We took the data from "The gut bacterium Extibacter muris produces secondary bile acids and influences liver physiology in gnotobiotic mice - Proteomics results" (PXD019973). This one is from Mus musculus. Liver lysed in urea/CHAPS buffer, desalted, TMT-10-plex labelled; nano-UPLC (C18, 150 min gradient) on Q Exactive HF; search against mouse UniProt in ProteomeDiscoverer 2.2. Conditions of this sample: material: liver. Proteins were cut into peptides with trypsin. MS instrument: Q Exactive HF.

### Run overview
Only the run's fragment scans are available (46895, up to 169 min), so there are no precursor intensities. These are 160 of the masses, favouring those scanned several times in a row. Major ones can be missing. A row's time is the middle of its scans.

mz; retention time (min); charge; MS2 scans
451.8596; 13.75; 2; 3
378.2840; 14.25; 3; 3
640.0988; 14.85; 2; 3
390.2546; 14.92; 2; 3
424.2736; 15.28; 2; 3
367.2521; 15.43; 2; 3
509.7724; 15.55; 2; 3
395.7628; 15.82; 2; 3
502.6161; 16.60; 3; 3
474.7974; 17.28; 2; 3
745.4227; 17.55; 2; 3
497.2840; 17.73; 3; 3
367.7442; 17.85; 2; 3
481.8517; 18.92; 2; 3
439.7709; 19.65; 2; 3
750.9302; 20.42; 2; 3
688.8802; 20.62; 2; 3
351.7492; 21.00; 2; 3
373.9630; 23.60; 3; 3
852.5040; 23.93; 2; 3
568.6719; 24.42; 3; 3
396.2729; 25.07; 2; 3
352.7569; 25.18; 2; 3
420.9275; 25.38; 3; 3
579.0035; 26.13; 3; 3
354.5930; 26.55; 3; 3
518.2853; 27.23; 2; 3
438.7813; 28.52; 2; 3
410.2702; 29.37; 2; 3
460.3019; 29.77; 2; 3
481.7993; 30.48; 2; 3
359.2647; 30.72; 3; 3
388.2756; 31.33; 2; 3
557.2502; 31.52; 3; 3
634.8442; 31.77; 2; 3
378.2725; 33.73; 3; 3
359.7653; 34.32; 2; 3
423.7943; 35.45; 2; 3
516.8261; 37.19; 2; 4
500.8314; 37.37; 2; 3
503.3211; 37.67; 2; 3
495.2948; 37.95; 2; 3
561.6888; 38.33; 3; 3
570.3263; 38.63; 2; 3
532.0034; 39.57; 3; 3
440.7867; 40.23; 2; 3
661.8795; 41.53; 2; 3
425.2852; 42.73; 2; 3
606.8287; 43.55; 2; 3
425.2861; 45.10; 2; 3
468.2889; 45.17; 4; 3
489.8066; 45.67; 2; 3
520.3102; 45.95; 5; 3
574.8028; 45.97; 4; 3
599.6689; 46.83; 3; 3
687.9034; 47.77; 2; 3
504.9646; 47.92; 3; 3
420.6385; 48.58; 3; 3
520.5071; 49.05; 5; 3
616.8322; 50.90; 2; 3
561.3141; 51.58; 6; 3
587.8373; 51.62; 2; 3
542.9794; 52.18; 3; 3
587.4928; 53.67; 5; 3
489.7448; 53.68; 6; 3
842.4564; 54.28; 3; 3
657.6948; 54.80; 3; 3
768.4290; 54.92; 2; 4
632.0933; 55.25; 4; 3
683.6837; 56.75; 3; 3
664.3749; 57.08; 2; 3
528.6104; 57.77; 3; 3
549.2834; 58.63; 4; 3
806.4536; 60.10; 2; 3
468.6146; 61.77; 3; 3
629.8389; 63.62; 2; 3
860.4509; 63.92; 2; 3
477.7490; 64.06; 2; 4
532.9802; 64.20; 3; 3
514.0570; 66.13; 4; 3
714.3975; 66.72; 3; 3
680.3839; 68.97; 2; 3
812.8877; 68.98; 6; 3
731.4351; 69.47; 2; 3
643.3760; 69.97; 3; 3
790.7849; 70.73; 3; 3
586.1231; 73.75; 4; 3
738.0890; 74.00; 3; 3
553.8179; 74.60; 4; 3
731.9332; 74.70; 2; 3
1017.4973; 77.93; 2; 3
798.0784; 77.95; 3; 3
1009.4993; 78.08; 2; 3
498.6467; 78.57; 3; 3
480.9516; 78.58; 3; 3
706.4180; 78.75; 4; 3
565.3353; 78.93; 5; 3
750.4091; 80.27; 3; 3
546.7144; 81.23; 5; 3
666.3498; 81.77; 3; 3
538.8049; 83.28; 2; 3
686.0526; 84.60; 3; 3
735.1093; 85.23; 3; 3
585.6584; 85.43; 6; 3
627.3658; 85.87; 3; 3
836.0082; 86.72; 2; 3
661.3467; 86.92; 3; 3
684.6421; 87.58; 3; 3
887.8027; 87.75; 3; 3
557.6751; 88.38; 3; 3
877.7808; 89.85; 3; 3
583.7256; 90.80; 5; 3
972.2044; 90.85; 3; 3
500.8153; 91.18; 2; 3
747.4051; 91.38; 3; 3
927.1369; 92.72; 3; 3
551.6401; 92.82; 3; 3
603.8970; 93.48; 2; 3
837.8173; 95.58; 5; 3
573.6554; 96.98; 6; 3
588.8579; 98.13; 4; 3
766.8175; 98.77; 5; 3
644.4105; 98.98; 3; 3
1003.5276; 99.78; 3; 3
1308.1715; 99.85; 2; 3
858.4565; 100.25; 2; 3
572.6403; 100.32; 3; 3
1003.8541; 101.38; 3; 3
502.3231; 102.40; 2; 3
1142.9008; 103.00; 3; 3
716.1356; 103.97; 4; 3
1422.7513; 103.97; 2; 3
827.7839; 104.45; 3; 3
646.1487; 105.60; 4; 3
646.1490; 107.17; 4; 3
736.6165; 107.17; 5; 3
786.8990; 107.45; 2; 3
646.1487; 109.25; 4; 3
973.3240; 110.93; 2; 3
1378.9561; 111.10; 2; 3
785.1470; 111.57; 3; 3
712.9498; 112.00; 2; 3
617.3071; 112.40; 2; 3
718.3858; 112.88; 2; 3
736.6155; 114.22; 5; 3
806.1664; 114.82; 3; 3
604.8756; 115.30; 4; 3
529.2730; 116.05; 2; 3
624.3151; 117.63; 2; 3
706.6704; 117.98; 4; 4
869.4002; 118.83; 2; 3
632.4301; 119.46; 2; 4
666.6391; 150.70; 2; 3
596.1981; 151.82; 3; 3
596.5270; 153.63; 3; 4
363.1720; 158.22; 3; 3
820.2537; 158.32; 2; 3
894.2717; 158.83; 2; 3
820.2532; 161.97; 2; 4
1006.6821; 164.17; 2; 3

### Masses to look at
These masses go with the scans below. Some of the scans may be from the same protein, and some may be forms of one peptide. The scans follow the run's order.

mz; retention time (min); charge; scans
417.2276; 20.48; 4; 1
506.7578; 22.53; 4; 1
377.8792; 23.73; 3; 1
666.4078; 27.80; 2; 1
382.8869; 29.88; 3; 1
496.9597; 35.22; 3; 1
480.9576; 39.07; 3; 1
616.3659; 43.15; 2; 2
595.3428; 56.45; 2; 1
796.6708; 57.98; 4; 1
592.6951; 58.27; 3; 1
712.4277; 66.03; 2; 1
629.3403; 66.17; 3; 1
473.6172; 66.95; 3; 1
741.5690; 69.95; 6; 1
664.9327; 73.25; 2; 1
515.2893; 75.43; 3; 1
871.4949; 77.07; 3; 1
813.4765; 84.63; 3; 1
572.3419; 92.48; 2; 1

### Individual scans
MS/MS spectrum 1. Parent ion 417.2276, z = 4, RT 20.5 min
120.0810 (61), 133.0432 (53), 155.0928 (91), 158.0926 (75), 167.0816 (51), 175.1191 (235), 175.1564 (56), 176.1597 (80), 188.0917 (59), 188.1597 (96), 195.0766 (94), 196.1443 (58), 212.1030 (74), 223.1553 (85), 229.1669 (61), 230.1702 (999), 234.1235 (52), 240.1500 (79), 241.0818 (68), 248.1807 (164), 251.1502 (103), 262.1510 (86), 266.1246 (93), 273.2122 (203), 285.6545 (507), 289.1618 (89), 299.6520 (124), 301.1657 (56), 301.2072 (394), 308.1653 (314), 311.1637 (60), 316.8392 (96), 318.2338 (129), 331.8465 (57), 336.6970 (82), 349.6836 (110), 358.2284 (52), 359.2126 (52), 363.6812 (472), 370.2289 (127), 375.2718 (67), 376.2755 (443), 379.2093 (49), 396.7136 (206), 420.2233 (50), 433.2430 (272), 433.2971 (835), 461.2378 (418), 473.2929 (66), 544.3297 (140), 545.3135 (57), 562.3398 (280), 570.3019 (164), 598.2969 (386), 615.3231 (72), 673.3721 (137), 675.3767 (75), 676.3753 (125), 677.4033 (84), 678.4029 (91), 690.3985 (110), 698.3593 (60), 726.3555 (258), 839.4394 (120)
Assigned peaks: 376.2755 -> y1; 433.2971 -> y2; 562.3398 -> y3; 690.3985 -> y4; 301.2072 -> b1; 461.2378 -> b2; 598.2969 -> b3; 299.6520 -> b3++; 726.3555 -> b4; 363.6812 -> b4++; 839.4394 -> b5; 420.2233 -> b5++; 544.3297 -> y3-H2O; 545.3135 -> y3-NH3; 673.3721 -> y4-NH3; 336.6970 -> y4-H2O++; 273.2122 -> a1; 433.2430 -> a2; 570.3019 -> a3; 698.3593 -> a4; 223.1553 -> int. LH-CO; 251.1502 -> int. LH; 266.1246 -> int. HQ; 379.2093 -> int. HQL; 133.0432 -> immonium C(cam); 230.1702 -> tag ion
First choice: (+229.16)-AC(+57.02)HQLHQEGK(+229.16)
Posterior probability: 99%
From: Aflatoxin B1 aldehyde reductase member 2 (Akr7a2, Q8CG76)

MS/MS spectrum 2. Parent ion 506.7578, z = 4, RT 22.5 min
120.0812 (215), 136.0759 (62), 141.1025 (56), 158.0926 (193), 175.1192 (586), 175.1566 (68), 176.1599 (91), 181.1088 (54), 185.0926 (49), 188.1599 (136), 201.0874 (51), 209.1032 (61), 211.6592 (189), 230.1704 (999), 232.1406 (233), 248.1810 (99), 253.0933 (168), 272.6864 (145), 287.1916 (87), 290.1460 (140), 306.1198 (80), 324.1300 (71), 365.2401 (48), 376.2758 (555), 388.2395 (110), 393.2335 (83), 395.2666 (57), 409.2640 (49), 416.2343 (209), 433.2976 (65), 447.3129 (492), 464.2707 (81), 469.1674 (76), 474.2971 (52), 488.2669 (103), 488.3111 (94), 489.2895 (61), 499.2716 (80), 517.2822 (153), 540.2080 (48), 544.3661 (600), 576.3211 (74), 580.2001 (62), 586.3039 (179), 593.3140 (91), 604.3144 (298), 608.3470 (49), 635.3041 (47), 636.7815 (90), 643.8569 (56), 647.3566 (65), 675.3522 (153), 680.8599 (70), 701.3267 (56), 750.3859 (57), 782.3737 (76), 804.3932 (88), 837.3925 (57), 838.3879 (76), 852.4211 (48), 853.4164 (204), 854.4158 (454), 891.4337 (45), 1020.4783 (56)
Assigned peaks: 376.2758 -> y1; 447.3129 -> y2; 544.3661 -> y3; 272.6864 -> y3++; 287.1916 -> b1; 416.2343 -> b2; 517.2822 -> b3; 604.3144 -> b4; 675.3522 -> b5; 804.3932 -> b6; 891.4337 -> b7; 1020.4783 -> b8; 636.7815 -> b10++; 499.2716 -> b3-H2O; 586.3039 -> b4-H2O; 388.2395 -> a2; 489.2895 -> a3; 576.3211 -> a4; 647.3566 -> a5; 324.1300 -> int. HDA; 469.1674 -> int. SEHD; 230.1704 -> tag ion
First choice: (+229.16)-GETSAESEHDAHPAK(+229.16)
Posterior probability: 99%
From: Na(+)/H(+) exchange regulatory cofactor NHE-RF3 (Pdzk1, Q9JIL4)

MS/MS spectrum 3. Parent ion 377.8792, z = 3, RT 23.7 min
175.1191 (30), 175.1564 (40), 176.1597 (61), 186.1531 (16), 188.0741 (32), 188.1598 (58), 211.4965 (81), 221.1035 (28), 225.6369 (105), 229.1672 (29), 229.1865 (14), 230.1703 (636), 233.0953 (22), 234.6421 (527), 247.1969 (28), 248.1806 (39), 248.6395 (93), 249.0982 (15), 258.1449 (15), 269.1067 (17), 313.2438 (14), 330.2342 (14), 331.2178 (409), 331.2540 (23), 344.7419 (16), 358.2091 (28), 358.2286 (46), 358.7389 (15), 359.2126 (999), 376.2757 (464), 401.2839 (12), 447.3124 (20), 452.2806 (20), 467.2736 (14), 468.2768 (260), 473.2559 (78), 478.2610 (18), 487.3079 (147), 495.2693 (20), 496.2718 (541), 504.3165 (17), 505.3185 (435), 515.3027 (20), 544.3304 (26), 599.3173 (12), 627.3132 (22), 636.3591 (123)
Assigned peaks: none made
First choice: none found

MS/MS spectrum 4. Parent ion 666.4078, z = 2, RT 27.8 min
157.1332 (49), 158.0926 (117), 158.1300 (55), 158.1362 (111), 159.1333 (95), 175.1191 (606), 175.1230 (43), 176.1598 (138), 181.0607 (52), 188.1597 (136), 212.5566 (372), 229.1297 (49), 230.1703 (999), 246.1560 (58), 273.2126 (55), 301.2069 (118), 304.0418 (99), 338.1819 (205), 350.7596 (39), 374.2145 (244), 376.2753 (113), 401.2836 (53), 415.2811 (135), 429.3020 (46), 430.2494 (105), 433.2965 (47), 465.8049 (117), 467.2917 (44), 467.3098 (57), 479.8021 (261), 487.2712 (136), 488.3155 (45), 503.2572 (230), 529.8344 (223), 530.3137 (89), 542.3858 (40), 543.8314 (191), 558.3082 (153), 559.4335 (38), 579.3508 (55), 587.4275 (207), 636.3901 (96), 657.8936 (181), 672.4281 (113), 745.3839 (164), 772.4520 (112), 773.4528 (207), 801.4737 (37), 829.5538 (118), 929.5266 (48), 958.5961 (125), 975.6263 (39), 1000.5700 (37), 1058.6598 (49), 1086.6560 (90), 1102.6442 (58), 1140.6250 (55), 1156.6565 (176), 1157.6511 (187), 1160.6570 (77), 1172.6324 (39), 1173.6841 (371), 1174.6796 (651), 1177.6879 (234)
Assigned peaks: 175.1191 -> y1; 246.1560 -> y2; 374.2145 -> y3; 503.2572 -> y4; 745.3839 -> y6; 587.4275 -> b1; 829.5538 -> b3; 958.5961 -> b4; 479.8021 -> b4++; 1086.6560 -> b5; 543.8314 -> b5++; 579.3508 -> b6++; 158.0926 -> y1-NH3; 229.1297 -> y2-NH3; 559.4335 -> a1; 1058.6598 -> a5; 657.8936 -> precursor-NH3++; 230.1703 -> tag ion
First choice: (+229.16)-K(+229.16)LEEQAR
Posterior probability: 99%
From: Src substrate cortactin (Cttn, Q60598)

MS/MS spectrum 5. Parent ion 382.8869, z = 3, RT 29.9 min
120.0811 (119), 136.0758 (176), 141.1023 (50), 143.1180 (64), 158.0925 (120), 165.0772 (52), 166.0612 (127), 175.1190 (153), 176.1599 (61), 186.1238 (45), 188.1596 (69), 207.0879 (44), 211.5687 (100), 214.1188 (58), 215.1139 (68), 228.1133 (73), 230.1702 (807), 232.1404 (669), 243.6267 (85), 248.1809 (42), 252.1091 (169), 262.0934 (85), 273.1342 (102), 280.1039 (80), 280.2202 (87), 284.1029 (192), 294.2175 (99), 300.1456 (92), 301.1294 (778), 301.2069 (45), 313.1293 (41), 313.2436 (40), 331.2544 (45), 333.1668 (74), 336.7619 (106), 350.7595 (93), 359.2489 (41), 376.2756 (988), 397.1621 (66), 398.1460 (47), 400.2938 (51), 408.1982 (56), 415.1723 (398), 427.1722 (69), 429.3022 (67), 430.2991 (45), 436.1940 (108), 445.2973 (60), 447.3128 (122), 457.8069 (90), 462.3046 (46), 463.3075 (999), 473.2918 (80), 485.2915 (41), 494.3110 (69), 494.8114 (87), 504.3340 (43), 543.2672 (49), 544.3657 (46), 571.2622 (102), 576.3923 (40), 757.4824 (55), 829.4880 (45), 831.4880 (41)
Assigned peaks: 376.2756 -> y1; 463.3075 -> y2; 576.3923 -> y3; 301.1294 -> b2; 415.1723 -> b3; 571.2622 -> b5; 359.2489 -> y1-NH3; 445.2973 -> y2-H2O; 397.1621 -> b3-H2O; 398.1460 -> b3-NH3; 273.1342 -> a2; 543.2672 -> a5; 186.1238 -> int. NV-CO; 214.1188 -> int. NV; 252.1091 -> int. HN; 408.1982 -> int. HNVG; 136.0758 -> immonium Y; 230.1702 -> tag ion
First choice: YHNVGLSK(+229.16)
Posterior probability: 99%
From: Heterogeneous nuclear ribonucleoprotein D0 (Hnrnpd, Q60668)

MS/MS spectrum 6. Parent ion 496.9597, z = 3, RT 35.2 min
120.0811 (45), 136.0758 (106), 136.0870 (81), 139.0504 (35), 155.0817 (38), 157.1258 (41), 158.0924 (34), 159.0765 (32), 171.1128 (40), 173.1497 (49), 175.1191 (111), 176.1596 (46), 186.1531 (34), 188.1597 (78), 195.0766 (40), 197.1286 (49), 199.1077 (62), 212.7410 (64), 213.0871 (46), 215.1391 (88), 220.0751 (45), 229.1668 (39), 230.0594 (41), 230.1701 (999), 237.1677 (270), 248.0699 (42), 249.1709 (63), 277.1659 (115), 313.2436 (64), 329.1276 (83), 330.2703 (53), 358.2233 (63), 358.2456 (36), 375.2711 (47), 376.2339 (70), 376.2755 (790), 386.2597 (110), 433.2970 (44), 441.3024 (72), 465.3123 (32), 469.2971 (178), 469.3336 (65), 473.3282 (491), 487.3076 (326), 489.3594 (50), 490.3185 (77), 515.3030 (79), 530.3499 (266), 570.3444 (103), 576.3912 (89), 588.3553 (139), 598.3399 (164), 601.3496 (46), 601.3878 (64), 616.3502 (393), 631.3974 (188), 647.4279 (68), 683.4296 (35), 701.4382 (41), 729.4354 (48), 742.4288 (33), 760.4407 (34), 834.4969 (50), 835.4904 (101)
Assigned peaks: 376.2755 -> y1; 473.3282 -> y2; 237.1677 -> y2++; 530.3499 -> y3; 631.3974 -> y4; 760.4407 -> y5; 487.3076 -> b2; 616.3502 -> b3; 729.4354 -> b4; 742.4288 -> y5-H2O; 469.2971 -> b2-H2O; 598.3399 -> b3-H2O; 588.3553 -> a3; 701.4382 -> a4; 155.0817 -> int. GP; 159.0765 -> int. TG; 230.1701 -> tag ion
First choice: EK(+229.16)ELETGPK(+229.16)
Posterior probability: 99%
From: Src substrate cortactin (Cttn, Q60598)

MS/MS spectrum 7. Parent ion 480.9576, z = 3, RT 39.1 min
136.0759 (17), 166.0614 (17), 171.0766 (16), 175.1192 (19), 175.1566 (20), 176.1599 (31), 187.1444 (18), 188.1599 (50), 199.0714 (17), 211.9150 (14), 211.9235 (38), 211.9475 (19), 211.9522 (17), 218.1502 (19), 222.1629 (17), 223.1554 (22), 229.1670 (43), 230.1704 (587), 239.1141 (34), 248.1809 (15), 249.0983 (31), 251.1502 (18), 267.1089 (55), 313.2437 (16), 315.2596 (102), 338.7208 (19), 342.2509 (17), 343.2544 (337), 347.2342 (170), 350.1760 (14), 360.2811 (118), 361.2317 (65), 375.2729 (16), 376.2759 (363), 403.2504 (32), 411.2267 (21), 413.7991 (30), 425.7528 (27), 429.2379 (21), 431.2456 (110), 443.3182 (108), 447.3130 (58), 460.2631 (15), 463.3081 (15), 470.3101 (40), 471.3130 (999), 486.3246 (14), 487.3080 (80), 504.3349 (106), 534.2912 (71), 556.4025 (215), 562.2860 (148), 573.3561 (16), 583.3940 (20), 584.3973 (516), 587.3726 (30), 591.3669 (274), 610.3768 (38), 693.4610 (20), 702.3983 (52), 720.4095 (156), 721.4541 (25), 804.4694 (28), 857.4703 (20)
Assigned peaks: 376.2759 -> y1; 504.3349 -> y2; 591.3669 -> y3; 720.4095 -> y4; 857.4703 -> y5; 429.2379 -> y5++; 343.2544 -> b1; 471.3130 -> b2; 584.3973 -> b3; 721.4541 -> b4; 361.2317 -> b4++; 425.7528 -> b5++; 486.3246 -> y2-H2O; 487.3080 -> y2-NH3; 573.3561 -> y3-H2O; 702.3983 -> y4-H2O; 460.2631 -> b6-H2O++; 315.2596 -> a1; 443.3182 -> a2; 556.4025 -> a3; 693.4610 -> a4; 223.1554 -> int. LH-CO; 239.1141 -> int. HE-CO; 249.0983 -> int. HE-H2O; 251.1502 -> int. LH; 267.1089 -> int. HE; 230.1704 -> tag ion
First choice: (+229.16)-LQLHESQK(+229.16)
Posterior probability: 99%
From: Src substrate cortactin (Cttn, Q60598)

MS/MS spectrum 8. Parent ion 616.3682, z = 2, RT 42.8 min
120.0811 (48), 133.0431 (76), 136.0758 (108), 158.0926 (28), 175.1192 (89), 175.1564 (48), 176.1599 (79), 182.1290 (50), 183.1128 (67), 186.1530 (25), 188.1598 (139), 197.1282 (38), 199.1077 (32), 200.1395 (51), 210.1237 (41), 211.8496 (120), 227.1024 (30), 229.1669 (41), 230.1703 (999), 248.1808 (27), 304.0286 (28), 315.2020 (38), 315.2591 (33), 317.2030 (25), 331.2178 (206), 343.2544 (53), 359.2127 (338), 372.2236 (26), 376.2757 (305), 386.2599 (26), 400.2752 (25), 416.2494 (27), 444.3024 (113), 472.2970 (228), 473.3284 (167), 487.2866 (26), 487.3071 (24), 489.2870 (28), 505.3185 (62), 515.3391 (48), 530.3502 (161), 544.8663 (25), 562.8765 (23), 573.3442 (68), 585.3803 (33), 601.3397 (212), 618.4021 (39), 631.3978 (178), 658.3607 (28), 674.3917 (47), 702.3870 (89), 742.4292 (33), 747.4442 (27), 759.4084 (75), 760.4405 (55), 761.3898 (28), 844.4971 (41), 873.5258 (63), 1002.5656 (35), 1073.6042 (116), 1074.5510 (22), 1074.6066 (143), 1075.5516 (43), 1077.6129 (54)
Relative to scan 6, this peptide measures about 257.14 Da lighter. The peaks in common include that scan's y1, y2, y3, y4 and y5. Moved by the same mass: that scan's b3 to 359.2127 (b1 here), b4 to 472.2970 (b2 here).
Assigned peaks: 376.2757 -> y1; 473.3284 -> y2; 530.3502 -> y3; 631.3978 -> y4; 760.4405 -> y5; 873.5258 -> y6; 359.2127 -> b1; 472.2970 -> b2; 601.3397 -> b3; 702.3870 -> b4; 759.4084 -> b5; 742.4292 -> y5-H2O; 331.2178 -> a1; 444.3024 -> a2; 573.3442 -> a3; 674.3917 -> a4; 230.1703 -> tag ion
First choice: (+229.16)-ELETGPK(+229.16)
Posterior probability: 99%
From: Src substrate cortactin (Cttn, Q60598)

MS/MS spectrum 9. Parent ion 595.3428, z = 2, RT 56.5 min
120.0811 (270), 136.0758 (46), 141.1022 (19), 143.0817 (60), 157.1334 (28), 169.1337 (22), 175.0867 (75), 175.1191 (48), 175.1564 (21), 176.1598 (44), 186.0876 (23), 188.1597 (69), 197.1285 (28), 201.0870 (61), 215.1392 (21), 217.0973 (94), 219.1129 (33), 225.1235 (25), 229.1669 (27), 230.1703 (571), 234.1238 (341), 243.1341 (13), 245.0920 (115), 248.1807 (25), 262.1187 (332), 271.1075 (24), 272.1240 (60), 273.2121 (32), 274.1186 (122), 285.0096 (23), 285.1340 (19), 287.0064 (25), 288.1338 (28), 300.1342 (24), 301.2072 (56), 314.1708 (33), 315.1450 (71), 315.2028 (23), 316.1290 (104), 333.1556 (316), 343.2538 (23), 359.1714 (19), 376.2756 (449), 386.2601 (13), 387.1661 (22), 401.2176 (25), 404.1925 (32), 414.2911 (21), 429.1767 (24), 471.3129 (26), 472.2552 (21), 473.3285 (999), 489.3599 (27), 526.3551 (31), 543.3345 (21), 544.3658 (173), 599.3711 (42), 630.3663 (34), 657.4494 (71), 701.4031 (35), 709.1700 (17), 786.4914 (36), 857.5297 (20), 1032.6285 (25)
Assigned peaks: 376.2756 -> y1; 473.3285 -> y2; 544.3658 -> y3; 657.4494 -> y4; 786.4914 -> y5; 857.5297 -> y6; 262.1187 -> b2; 333.1556 -> b3; 404.1925 -> b4; 526.3551 -> y3-H2O; 245.0920 -> b2-NH3; 315.1450 -> b3-H2O; 316.1290 -> b3-NH3; 387.1661 -> b4-NH3; 234.1238 -> a2; 143.0817 -> int. AA; 201.0870 -> int. AE; 215.1392 -> int. EL-CO; 219.1129 -> int. FA; 225.1235 -> int. EL-H2O; 243.1341 -> int. EL; 272.1240 -> int. AAE; 314.1708 -> int. AEL; 120.0811 -> immonium F; 230.1703 -> tag ion
First choice: NFAAELAPK(+229.16)
Posterior probability: 99%
From: Dehydrogenase/reductase SDR family member 4 (Dhrs4, Q99LB2)

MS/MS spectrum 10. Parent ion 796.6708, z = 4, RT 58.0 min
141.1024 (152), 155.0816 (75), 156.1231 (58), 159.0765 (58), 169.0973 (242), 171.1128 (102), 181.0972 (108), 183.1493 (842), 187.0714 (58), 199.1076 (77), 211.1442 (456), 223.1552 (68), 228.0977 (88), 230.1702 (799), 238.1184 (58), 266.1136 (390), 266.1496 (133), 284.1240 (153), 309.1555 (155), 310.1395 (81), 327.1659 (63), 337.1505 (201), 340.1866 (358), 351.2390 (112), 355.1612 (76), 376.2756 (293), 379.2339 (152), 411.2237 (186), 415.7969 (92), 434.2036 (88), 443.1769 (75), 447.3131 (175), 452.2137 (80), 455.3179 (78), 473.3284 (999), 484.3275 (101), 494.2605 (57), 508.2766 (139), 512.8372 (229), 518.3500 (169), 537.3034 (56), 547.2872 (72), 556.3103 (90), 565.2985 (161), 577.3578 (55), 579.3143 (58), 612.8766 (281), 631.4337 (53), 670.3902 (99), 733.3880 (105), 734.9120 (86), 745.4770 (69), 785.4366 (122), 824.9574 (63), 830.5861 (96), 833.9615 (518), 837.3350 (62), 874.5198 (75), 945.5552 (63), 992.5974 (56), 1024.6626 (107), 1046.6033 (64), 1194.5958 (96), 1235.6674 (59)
Assigned peaks: 376.2756 -> y1; 473.3284 -> y2; 830.5861 -> y3; 415.7969 -> y3++; 484.3275 -> y4++; 1024.6626 -> y5; 512.8372 -> y5++; 577.3578 -> y6++; 612.8766 -> y7++; 670.3902 -> y8++; 734.9120 -> y9++; 785.4366 -> y10++; 833.9615 -> y11++; 556.3103 -> y11+++; 187.0714 -> b2; 284.1240 -> b3; 355.1612 -> b4; 452.2137 -> b5; 565.2985 -> b6; 733.3880 -> b8; 455.3179 -> y2-H2O; 824.9574 -> y11-H2O++; 266.1136 -> b3-H2O; 337.1505 -> b4-H2O; 434.2036 -> b5-H2O; 547.2872 -> b6-H2O; 159.0765 -> a2; 327.1659 -> a4; 537.3034 -> a6; 141.1024 -> int. PA-CO; 155.0816 -> int. GP; 169.0973 -> int. PA; 171.1128 -> int. PT-CO; 181.0972 -> int. PT-H2O; 183.1493 -> int. PI-CO; 199.1076 -> int. PT; 211.1442 -> int. PI; 266.1496 -> int. PAP; 340.1866 -> int. PLE; 379.2339 -> int. PAPI; 411.2237 -> int. APLE; 443.1769 -> int. PTED; 508.2766 -> int. PAPLE; 579.3143 -> int. PAPLEA; 230.1702 -> tag ion
First choice: EGPAPIPAPLEATGSEPTEDAEGHK(+229.16)PK(+229.16)
Posterior probability: 99%
From: Na(+)/H(+) exchange regulatory cofactor NHE-RF3 (Pdzk1, Q9JIL4)

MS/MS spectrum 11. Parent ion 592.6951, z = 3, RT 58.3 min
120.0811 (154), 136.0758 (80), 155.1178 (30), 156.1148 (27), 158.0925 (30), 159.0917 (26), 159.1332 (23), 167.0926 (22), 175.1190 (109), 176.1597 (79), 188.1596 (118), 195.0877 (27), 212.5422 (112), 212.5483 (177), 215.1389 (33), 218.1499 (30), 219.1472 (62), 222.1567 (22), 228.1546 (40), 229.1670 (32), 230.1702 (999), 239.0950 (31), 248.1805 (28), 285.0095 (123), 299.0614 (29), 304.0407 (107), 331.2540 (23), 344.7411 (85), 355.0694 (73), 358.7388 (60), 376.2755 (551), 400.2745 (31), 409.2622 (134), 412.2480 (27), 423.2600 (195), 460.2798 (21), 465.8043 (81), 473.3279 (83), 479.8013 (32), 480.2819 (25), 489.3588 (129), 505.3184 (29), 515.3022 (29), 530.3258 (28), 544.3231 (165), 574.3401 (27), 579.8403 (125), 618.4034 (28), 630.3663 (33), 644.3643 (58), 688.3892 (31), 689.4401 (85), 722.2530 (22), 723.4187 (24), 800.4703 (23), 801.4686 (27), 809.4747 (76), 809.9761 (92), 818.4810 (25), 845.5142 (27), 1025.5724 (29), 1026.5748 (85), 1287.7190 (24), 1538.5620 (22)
Assigned peaks: 376.2755 -> y1; 489.3588 -> y2; 618.4034 -> y3; 689.4401 -> y4; 818.4810 -> y5; 358.7388 -> b2++; 845.5142 -> b3; 423.2600 -> b3++; 479.8013 -> b4++; 544.3231 -> b5++; 579.8403 -> b6++; 1287.7190 -> b7; 644.3643 -> b7++; 800.4703 -> y5-H2O; 230.1702 -> tag ion
First choice: (+229.16)-K(+229.16)EEIEAEIK(+229.16)
Posterior probability: 99%
From: 26S proteasome non-ATPase regulatory subunit 9 (Psmd9, Q9CR00)

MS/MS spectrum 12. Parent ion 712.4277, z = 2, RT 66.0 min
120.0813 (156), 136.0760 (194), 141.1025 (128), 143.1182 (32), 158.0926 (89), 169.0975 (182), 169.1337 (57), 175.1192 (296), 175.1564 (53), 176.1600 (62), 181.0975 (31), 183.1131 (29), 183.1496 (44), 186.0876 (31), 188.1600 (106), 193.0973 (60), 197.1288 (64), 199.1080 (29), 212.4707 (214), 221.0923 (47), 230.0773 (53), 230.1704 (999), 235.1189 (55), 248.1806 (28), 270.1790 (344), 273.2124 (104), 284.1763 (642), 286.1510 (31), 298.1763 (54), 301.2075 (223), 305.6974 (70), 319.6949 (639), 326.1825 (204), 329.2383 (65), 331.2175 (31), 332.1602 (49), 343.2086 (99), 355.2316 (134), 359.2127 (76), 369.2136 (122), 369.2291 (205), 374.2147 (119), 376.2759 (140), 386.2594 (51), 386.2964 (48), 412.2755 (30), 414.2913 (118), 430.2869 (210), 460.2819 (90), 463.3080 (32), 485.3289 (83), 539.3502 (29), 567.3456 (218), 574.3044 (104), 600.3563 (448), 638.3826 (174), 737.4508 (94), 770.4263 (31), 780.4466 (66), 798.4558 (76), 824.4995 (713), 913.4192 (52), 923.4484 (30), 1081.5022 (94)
Assigned peaks: 175.1192 -> y1; 343.2086 -> y3; 824.4995 -> y8; 301.2075 -> b1; 414.2913 -> b2; 485.3289 -> b3; 600.3563 -> b4; 798.4558 -> b6; 158.0926 -> y1-NH3; 326.1825 -> y3-NH3; 780.4466 -> b6-H2O; 273.2124 -> a1; 386.2964 -> a2; 298.1763 -> int. PTV; 369.2136 -> int. PTVA; 230.1704 -> tag ion
First choice: (+229.16)-ALADPTVALPAR
Posterior probability: 99%
From: Equilibrative nucleoside transporter 1 (Slc29a1, Q9JIM1)

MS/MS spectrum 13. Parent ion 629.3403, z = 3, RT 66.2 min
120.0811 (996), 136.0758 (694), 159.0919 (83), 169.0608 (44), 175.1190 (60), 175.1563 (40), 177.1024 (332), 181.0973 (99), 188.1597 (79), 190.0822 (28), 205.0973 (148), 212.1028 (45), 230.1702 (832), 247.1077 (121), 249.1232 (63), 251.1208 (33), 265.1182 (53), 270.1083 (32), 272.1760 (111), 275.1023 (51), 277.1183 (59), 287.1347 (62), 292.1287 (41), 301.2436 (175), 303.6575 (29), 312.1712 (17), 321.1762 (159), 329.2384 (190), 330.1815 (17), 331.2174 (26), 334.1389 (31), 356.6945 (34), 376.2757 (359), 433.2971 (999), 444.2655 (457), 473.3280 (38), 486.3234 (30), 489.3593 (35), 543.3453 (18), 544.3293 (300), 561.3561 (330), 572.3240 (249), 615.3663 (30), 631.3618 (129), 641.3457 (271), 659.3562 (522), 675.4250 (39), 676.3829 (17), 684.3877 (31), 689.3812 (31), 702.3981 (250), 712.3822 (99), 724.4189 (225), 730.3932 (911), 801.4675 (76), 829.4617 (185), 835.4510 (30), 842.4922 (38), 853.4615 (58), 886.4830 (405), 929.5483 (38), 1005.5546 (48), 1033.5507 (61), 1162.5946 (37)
Assigned peaks: 376.2757 -> y1; 433.2971 -> y2; 561.3561 -> y3; 724.4189 -> y4; 853.4615 -> y5; 329.2384 -> b1; 444.2655 -> b2; 572.3240 -> b3; 659.3562 -> b4; 730.3932 -> b5; 829.4617 -> b6; 886.4830 -> b7; 1033.5507 -> b8; 1162.5946 -> b9; 543.3453 -> y3-H2O; 835.4510 -> y5-H2O; 641.3457 -> b4-H2O; 712.3822 -> b5-H2O; 301.2436 -> a1; 544.3293 -> a3; 631.3618 -> a4; 702.3981 -> a5; 801.4675 -> a6; 1005.5546 -> a8; 177.1024 -> int. GF-CO; 205.0973 -> int. GF; 249.1232 -> int. FE-CO; 277.1183 -> int. FE; 287.1347 -> int. QSA; 292.1287 -> int. YQ; 334.1389 -> int. GFE; 120.0811 -> immonium F; 136.0758 -> immonium Y; 230.1702 -> tag ion
First choice: (+229.16)-VDQSAVGFEYQGK(+229.16)
Posterior probability: 99%
From: Src substrate cortactin (Cttn, Q60598)

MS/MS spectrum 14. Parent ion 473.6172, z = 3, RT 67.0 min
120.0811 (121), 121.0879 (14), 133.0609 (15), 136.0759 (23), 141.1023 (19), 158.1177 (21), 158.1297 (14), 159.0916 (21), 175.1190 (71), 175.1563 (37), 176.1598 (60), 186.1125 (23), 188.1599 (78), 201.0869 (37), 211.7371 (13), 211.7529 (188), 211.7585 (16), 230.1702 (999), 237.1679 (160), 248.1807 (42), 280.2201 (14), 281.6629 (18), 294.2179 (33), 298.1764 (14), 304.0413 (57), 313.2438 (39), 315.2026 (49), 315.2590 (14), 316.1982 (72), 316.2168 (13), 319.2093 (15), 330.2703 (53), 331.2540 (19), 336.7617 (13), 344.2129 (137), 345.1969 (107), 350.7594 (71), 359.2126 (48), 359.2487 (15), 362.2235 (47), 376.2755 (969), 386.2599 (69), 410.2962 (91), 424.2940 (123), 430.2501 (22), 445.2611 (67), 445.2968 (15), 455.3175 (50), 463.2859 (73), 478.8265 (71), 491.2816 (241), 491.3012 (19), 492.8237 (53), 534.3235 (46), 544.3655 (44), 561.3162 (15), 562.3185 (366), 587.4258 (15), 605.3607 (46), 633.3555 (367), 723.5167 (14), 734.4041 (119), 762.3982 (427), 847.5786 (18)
Compared with scan 9, the neutral mass is about 229.16 Da heavier. Recurring here: scan 9's y1 and y3. Shifted by that mass: scan 9's b2 to 491.2816, b3 to 562.3185, b4 to 633.3555.
Assigned peaks: 376.2755 -> y1; 237.1679 -> y2++; 544.3655 -> y3; 344.2129 -> b1; 491.2816 -> b2; 562.3185 -> b3; 633.3555 -> b4; 762.3982 -> b5; 359.2487 -> y1-NH3; 455.3175 -> y2-H2O; 316.2168 -> a1; 463.2859 -> a2; 534.3235 -> a3; 605.3607 -> a4; 734.4041 -> a5; 201.0869 -> int. AE; 120.0811 -> immonium F; 230.1702 -> tag ion
First choice: (+229.16)-NFAAELAPK(+229.16)
Posterior probability: 99%
From: Dehydrogenase/reductase SDR family member 4 (Dhrs4, Q99LB2)

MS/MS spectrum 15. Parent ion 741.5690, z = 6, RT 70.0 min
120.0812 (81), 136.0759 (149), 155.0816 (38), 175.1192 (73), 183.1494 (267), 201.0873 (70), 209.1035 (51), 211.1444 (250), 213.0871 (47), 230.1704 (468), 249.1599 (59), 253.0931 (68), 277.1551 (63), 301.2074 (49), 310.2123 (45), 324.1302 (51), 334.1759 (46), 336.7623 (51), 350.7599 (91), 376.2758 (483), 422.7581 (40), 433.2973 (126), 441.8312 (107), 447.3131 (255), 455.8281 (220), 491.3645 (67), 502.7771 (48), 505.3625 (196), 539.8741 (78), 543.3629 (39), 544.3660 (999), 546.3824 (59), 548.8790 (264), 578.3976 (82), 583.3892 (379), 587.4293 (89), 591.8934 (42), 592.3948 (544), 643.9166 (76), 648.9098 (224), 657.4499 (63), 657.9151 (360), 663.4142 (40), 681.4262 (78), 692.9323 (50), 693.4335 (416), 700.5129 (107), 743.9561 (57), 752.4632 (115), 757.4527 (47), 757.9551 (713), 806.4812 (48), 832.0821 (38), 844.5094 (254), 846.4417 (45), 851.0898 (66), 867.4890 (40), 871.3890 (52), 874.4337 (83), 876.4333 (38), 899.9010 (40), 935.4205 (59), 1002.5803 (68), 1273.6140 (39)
Compared with scan 2, this peptide measures about 2420.37 Da heavier. Recurring here: scan 2's y1, y2 and y3.
Assigned peaks: 376.2758 -> y1; 447.3131 -> y2; 544.3660 -> y3; 681.4262 -> y4; 752.4632 -> y5; 867.4890 -> y6; 502.7771 -> y7++; 874.4337 -> y21+++; 587.4293 -> b1; 700.5129 -> b2; 350.7599 -> b2++; 455.8281 -> b4++; 505.3625 -> b5++; 548.8790 -> b6++; 592.3948 -> b7++; 657.9151 -> b8++; 693.4335 -> b9++; 757.9551 -> b10++; 806.4812 -> b11++; 663.4142 -> y4-H2O; 539.8741 -> b6-H2O++; 583.3892 -> b7-H2O++; 648.9098 -> b8-H2O++; 155.0816 -> int. GP; 183.1494 -> int. IP-CO; 201.0873 -> int. AE; 209.1035 -> int. AH; 211.1444 -> int. IP; 213.0871 -> int. PD; 253.0931 -> int. HD; 310.2123 -> int. PIV; 324.1302 -> int. HDA; 230.1704 -> tag ion
First choice: (+229.16)-K(+229.16)IPIVSSMAEPLVAGPDEK(+229.16)GETSAESEHDAHPAK(+229.16)
Posterior probability: 99%
From: Na(+)/H(+) exchange regulatory cofactor NHE-RF3 (Pdzk1, Q9JIL4)

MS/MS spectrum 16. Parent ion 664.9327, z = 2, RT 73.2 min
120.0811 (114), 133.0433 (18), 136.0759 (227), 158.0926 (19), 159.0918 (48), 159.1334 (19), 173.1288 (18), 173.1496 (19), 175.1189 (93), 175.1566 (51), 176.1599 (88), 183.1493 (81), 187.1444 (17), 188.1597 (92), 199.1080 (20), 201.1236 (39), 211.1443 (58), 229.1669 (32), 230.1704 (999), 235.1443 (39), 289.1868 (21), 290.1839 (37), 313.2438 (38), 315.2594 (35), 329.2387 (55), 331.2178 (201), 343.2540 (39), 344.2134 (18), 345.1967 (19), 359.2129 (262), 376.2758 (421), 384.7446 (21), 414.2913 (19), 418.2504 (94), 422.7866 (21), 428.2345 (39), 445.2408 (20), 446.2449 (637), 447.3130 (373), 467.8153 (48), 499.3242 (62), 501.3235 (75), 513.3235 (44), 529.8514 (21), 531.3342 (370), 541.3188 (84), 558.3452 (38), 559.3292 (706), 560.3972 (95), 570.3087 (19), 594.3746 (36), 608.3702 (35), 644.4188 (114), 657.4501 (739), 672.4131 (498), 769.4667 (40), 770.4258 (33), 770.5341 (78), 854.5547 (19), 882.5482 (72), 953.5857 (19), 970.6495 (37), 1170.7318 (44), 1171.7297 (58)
Assigned peaks: 376.2758 -> y1; 447.3130 -> y2; 560.3972 -> y3; 657.4501 -> y4; 770.5341 -> y5; 970.6495 -> y7; 359.2129 -> b1; 446.2449 -> b2; 559.3292 -> b3; 672.4131 -> b4; 769.4667 -> b5; 882.5482 -> b6; 953.5857 -> b7; 428.2345 -> b2-H2O; 541.3188 -> b3-H2O; 331.2178 -> a1; 418.2504 -> a2; 531.3342 -> a3; 644.4188 -> a4; 854.5547 -> a6; 173.1288 -> int. SL-CO; 183.1493 -> int. LP-CO; 201.1236 -> int. SL; 211.1443 -> int. LP; 230.1704 -> tag ion
First choice: (+229.16)-ESLLPIAK(+229.16)
Posterior probability: 99%
From: UTP--glucose-1-phosphate uridylyltransferase (Ugp2, Q91ZJ5)

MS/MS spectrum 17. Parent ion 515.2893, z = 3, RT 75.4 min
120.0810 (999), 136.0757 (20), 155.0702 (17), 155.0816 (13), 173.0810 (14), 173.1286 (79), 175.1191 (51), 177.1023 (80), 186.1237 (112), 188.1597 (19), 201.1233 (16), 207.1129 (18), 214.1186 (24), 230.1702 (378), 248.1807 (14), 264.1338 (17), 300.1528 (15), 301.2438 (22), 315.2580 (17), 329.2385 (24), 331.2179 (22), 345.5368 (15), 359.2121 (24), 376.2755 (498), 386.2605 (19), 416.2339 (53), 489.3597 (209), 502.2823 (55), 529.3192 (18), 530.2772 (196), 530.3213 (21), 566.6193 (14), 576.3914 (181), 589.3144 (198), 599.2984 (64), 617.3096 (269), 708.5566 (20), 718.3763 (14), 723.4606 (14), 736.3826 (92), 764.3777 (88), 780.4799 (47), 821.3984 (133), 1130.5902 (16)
Assigned peaks: 376.2755 -> y1; 489.3597 -> y2; 576.3914 -> y3; 723.4606 -> y4; 780.4799 -> y5; 359.2121 -> b1; 416.2339 -> b2; 530.2772 -> b3; 617.3096 -> b4; 764.3777 -> b5; 821.3984 -> b6; 599.2984 -> b4-H2O; 331.2179 -> a1; 502.2823 -> a3; 589.3144 -> a4; 736.3826 -> a5; 173.1286 -> int. SL-CO; 201.1233 -> int. SL; 120.0810 -> immonium F; 230.1702 -> tag ion
First choice: (+229.16)-EGNSFGFSLK(+229.16)
Posterior probability: 99%
From: Na(+)/H(+) exchange regulatory cofactor NHE-RF3 (Pdzk1, Q9JIL4)

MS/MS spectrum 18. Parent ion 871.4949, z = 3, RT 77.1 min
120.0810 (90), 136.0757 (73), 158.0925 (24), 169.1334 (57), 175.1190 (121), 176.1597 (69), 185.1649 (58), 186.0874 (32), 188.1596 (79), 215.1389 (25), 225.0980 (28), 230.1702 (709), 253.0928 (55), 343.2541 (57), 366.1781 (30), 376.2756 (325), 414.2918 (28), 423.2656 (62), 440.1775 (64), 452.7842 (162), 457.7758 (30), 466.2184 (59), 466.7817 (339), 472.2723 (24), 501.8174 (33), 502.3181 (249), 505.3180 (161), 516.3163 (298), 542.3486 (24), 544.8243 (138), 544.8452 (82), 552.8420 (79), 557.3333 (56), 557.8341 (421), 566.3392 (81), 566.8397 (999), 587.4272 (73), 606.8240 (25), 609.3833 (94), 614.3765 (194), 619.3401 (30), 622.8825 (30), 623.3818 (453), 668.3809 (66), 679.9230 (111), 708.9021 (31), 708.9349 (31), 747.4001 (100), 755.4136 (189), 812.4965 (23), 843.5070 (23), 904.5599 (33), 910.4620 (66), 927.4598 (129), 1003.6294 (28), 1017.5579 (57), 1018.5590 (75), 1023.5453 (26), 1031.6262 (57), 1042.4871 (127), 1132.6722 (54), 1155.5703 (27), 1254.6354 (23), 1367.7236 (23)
Assigned peaks: 376.2756 -> y1; 505.3180 -> y2; 668.3809 -> y3; 755.4136 -> y4; 927.4598 -> y6; 1042.4871 -> y7; 1155.5703 -> y8; 1254.6354 -> y9; 1367.7236 -> y10; 587.4272 -> b1; 423.2656 -> b4++; 466.7817 -> b5++; 1031.6262 -> b6; 516.3163 -> b6++; 1132.6722 -> b7; 566.8397 -> b7++; 623.3818 -> b8++; 679.9230 -> b9++; 843.5070 -> b12++; 457.7758 -> b5-H2O++; 557.8341 -> b7-H2O++; 614.3765 -> b8-H2O++; 1003.6294 -> a6; 215.1389 -> int. TL; 136.0757 -> immonium Y; 230.1702 -> tag ion
First choice: (+229.16)-K(+229.16)SGNSVTLLVLDGDSYEK(+229.16)
Posterior probability: 99%
From: Na(+)/H(+) exchange regulatory cofactor NHE-RF3 (Pdzk1, Q9JIL4)

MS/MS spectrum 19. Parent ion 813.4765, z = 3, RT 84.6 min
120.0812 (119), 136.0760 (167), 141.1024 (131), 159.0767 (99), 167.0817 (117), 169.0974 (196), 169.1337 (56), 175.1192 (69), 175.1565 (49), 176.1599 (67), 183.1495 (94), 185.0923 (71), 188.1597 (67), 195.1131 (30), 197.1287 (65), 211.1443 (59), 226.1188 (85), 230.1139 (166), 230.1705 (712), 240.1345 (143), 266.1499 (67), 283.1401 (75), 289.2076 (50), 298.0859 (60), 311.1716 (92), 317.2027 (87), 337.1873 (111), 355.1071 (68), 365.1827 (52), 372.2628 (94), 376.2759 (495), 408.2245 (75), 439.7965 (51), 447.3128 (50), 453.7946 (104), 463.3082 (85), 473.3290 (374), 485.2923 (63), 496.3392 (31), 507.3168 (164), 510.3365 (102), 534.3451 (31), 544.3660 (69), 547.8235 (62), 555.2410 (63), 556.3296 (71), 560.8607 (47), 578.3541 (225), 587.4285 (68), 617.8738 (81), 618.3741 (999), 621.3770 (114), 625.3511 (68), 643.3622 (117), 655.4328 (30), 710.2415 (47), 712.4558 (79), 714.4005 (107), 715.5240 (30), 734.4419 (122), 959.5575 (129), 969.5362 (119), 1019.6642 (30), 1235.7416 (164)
Assigned peaks: 376.2759 -> y1; 507.3168 -> y2; 578.3541 -> y3; 734.4419 -> y5; 959.5575 -> y7; 587.4285 -> b1; 372.2628 -> b3++; 453.7946 -> b4++; 1019.6642 -> b5; 510.3365 -> b5++; 560.8607 -> b6++; 1235.7416 -> b7; 618.3741 -> b7++; 715.5240 -> a3; 283.1401 -> int. PQG; 136.0760 -> immonium Y; 230.1705 -> tag ion
First choice: (+229.16)-K(+229.16)GVYLTDIMPQGVAMK(+229.16)
Posterior probability: 99%
From: Na(+)/H(+) exchange regulatory cofactor NHE-RF3 (Pdzk1, Q9JIL4)

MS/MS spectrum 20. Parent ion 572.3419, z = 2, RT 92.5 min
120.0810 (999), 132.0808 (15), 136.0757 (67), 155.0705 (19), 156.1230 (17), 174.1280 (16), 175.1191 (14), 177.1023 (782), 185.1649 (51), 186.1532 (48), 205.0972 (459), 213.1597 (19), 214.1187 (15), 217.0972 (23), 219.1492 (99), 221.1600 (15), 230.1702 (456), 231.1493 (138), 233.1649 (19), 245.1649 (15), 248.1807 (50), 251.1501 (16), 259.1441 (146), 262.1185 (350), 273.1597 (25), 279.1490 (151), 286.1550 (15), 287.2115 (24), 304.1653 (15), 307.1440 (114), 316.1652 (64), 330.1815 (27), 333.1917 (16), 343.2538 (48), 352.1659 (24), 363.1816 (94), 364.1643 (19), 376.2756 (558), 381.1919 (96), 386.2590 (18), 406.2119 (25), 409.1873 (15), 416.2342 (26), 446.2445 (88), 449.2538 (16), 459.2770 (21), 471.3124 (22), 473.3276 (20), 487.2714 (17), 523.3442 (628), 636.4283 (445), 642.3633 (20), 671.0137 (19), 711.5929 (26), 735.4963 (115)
Assigned peaks: 376.2756 -> y1; 523.3442 -> y2; 636.4283 -> y3; 735.4963 -> y4; 205.0972 -> b2; 262.1185 -> b3; 409.1873 -> b4; 177.1023 -> a2; 381.1919 -> a4; 185.1649 -> int. VL-CO; 213.1597 -> int. VL; 304.1653 -> int. GFV; 352.1659 -> int. FGF; 120.0810 -> immonium F; 230.1702 -> tag ion
First choice: GFGFVLFK(+229.16)
Posterior probability: 99%
From: Heterogeneous nuclear ribonucleoprotein D0 (Hnrnpd, Q60668) (or a close relative)

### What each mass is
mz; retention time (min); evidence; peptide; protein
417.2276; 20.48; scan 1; (+229.16)-AC(+57.02)HQLHQEGK(+229.16); Akr7a2
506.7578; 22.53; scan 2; (+229.16)-GETSAESEHDAHPAK(+229.16); Pdzk1
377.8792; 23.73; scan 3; unknown; -
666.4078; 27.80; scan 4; (+229.16)-K(+229.16)LEEQAR; Cttn
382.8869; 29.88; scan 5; YHNVGLSK(+229.16); Hnrnpd
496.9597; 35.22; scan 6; EK(+229.16)ELETGPK(+229.16); Cttn
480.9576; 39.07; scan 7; (+229.16)-LQLHESQK(+229.16); Cttn
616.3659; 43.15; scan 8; (+229.16)-ELETGPK(+229.16); Cttn
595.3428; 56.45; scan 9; NFAAELAPK(+229.16); Dhrs4
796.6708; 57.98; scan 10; EGPAPIPAPLEATGSEPTEDAEGHK(+229.16)PK(+229.16); Pdzk1
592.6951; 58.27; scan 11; (+229.16)-K(+229.16)EEIEAEIK(+229.16); Psmd9
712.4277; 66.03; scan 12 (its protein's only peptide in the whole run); (+229.16)-ALADPTVALPAR; Slc29a1 (rests on one peptide)
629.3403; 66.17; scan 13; (+229.16)-VDQSAVGFEYQGK(+229.16); Cttn
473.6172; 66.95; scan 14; (+229.16)-NFAAELAPK(+229.16); Dhrs4
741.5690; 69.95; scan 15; (+229.16)-K(+229.16)IPIVSSMAEPLVAGPDEK(+229.16)GETSAESEHDAHPAK(+229.16); Pdzk1
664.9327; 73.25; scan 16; (+229.16)-ESLLPIAK(+229.16); Ugp2
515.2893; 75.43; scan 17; (+229.16)-EGNSFGFSLK(+229.16); Pdzk1
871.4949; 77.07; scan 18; (+229.16)-K(+229.16)SGNSVTLLVLDGDSYEK(+229.16); Pdzk1
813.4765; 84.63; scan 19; (+229.16)-K(+229.16)GVYLTDIMPQGVAMK(+229.16); Pdzk1
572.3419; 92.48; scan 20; GFGFVLFK(+229.16); Hnrnpd (or a close relative)

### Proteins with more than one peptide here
- Scans 2, 10, 15, 17, 18 and 19: 6 peptides of Na(+)/H(+) exchange regulatory cofactor NHE-RF3 (Pdzk1, Q9JIL4). These scans cover residues 77-94, 141-150, 156-171, 351-377 and 467-500 of its 519 residues.
- Scans 4, 6, 7, 8 and 13: 5 peptides of Src substrate cortactin (Cttn, Q60598). These scans cover residues 71-79, 132-144, 256-263 and 390-396 of its 546 residues.
- Scans 5 and 20: 2 peptides of Heterogeneous nuclear ribonucleoprotein D0 (Hnrnpd, Q60668). These scans cover residues 139-146 and 244-251 of its 355 residues. 1 of the peptides could also come from a close relative.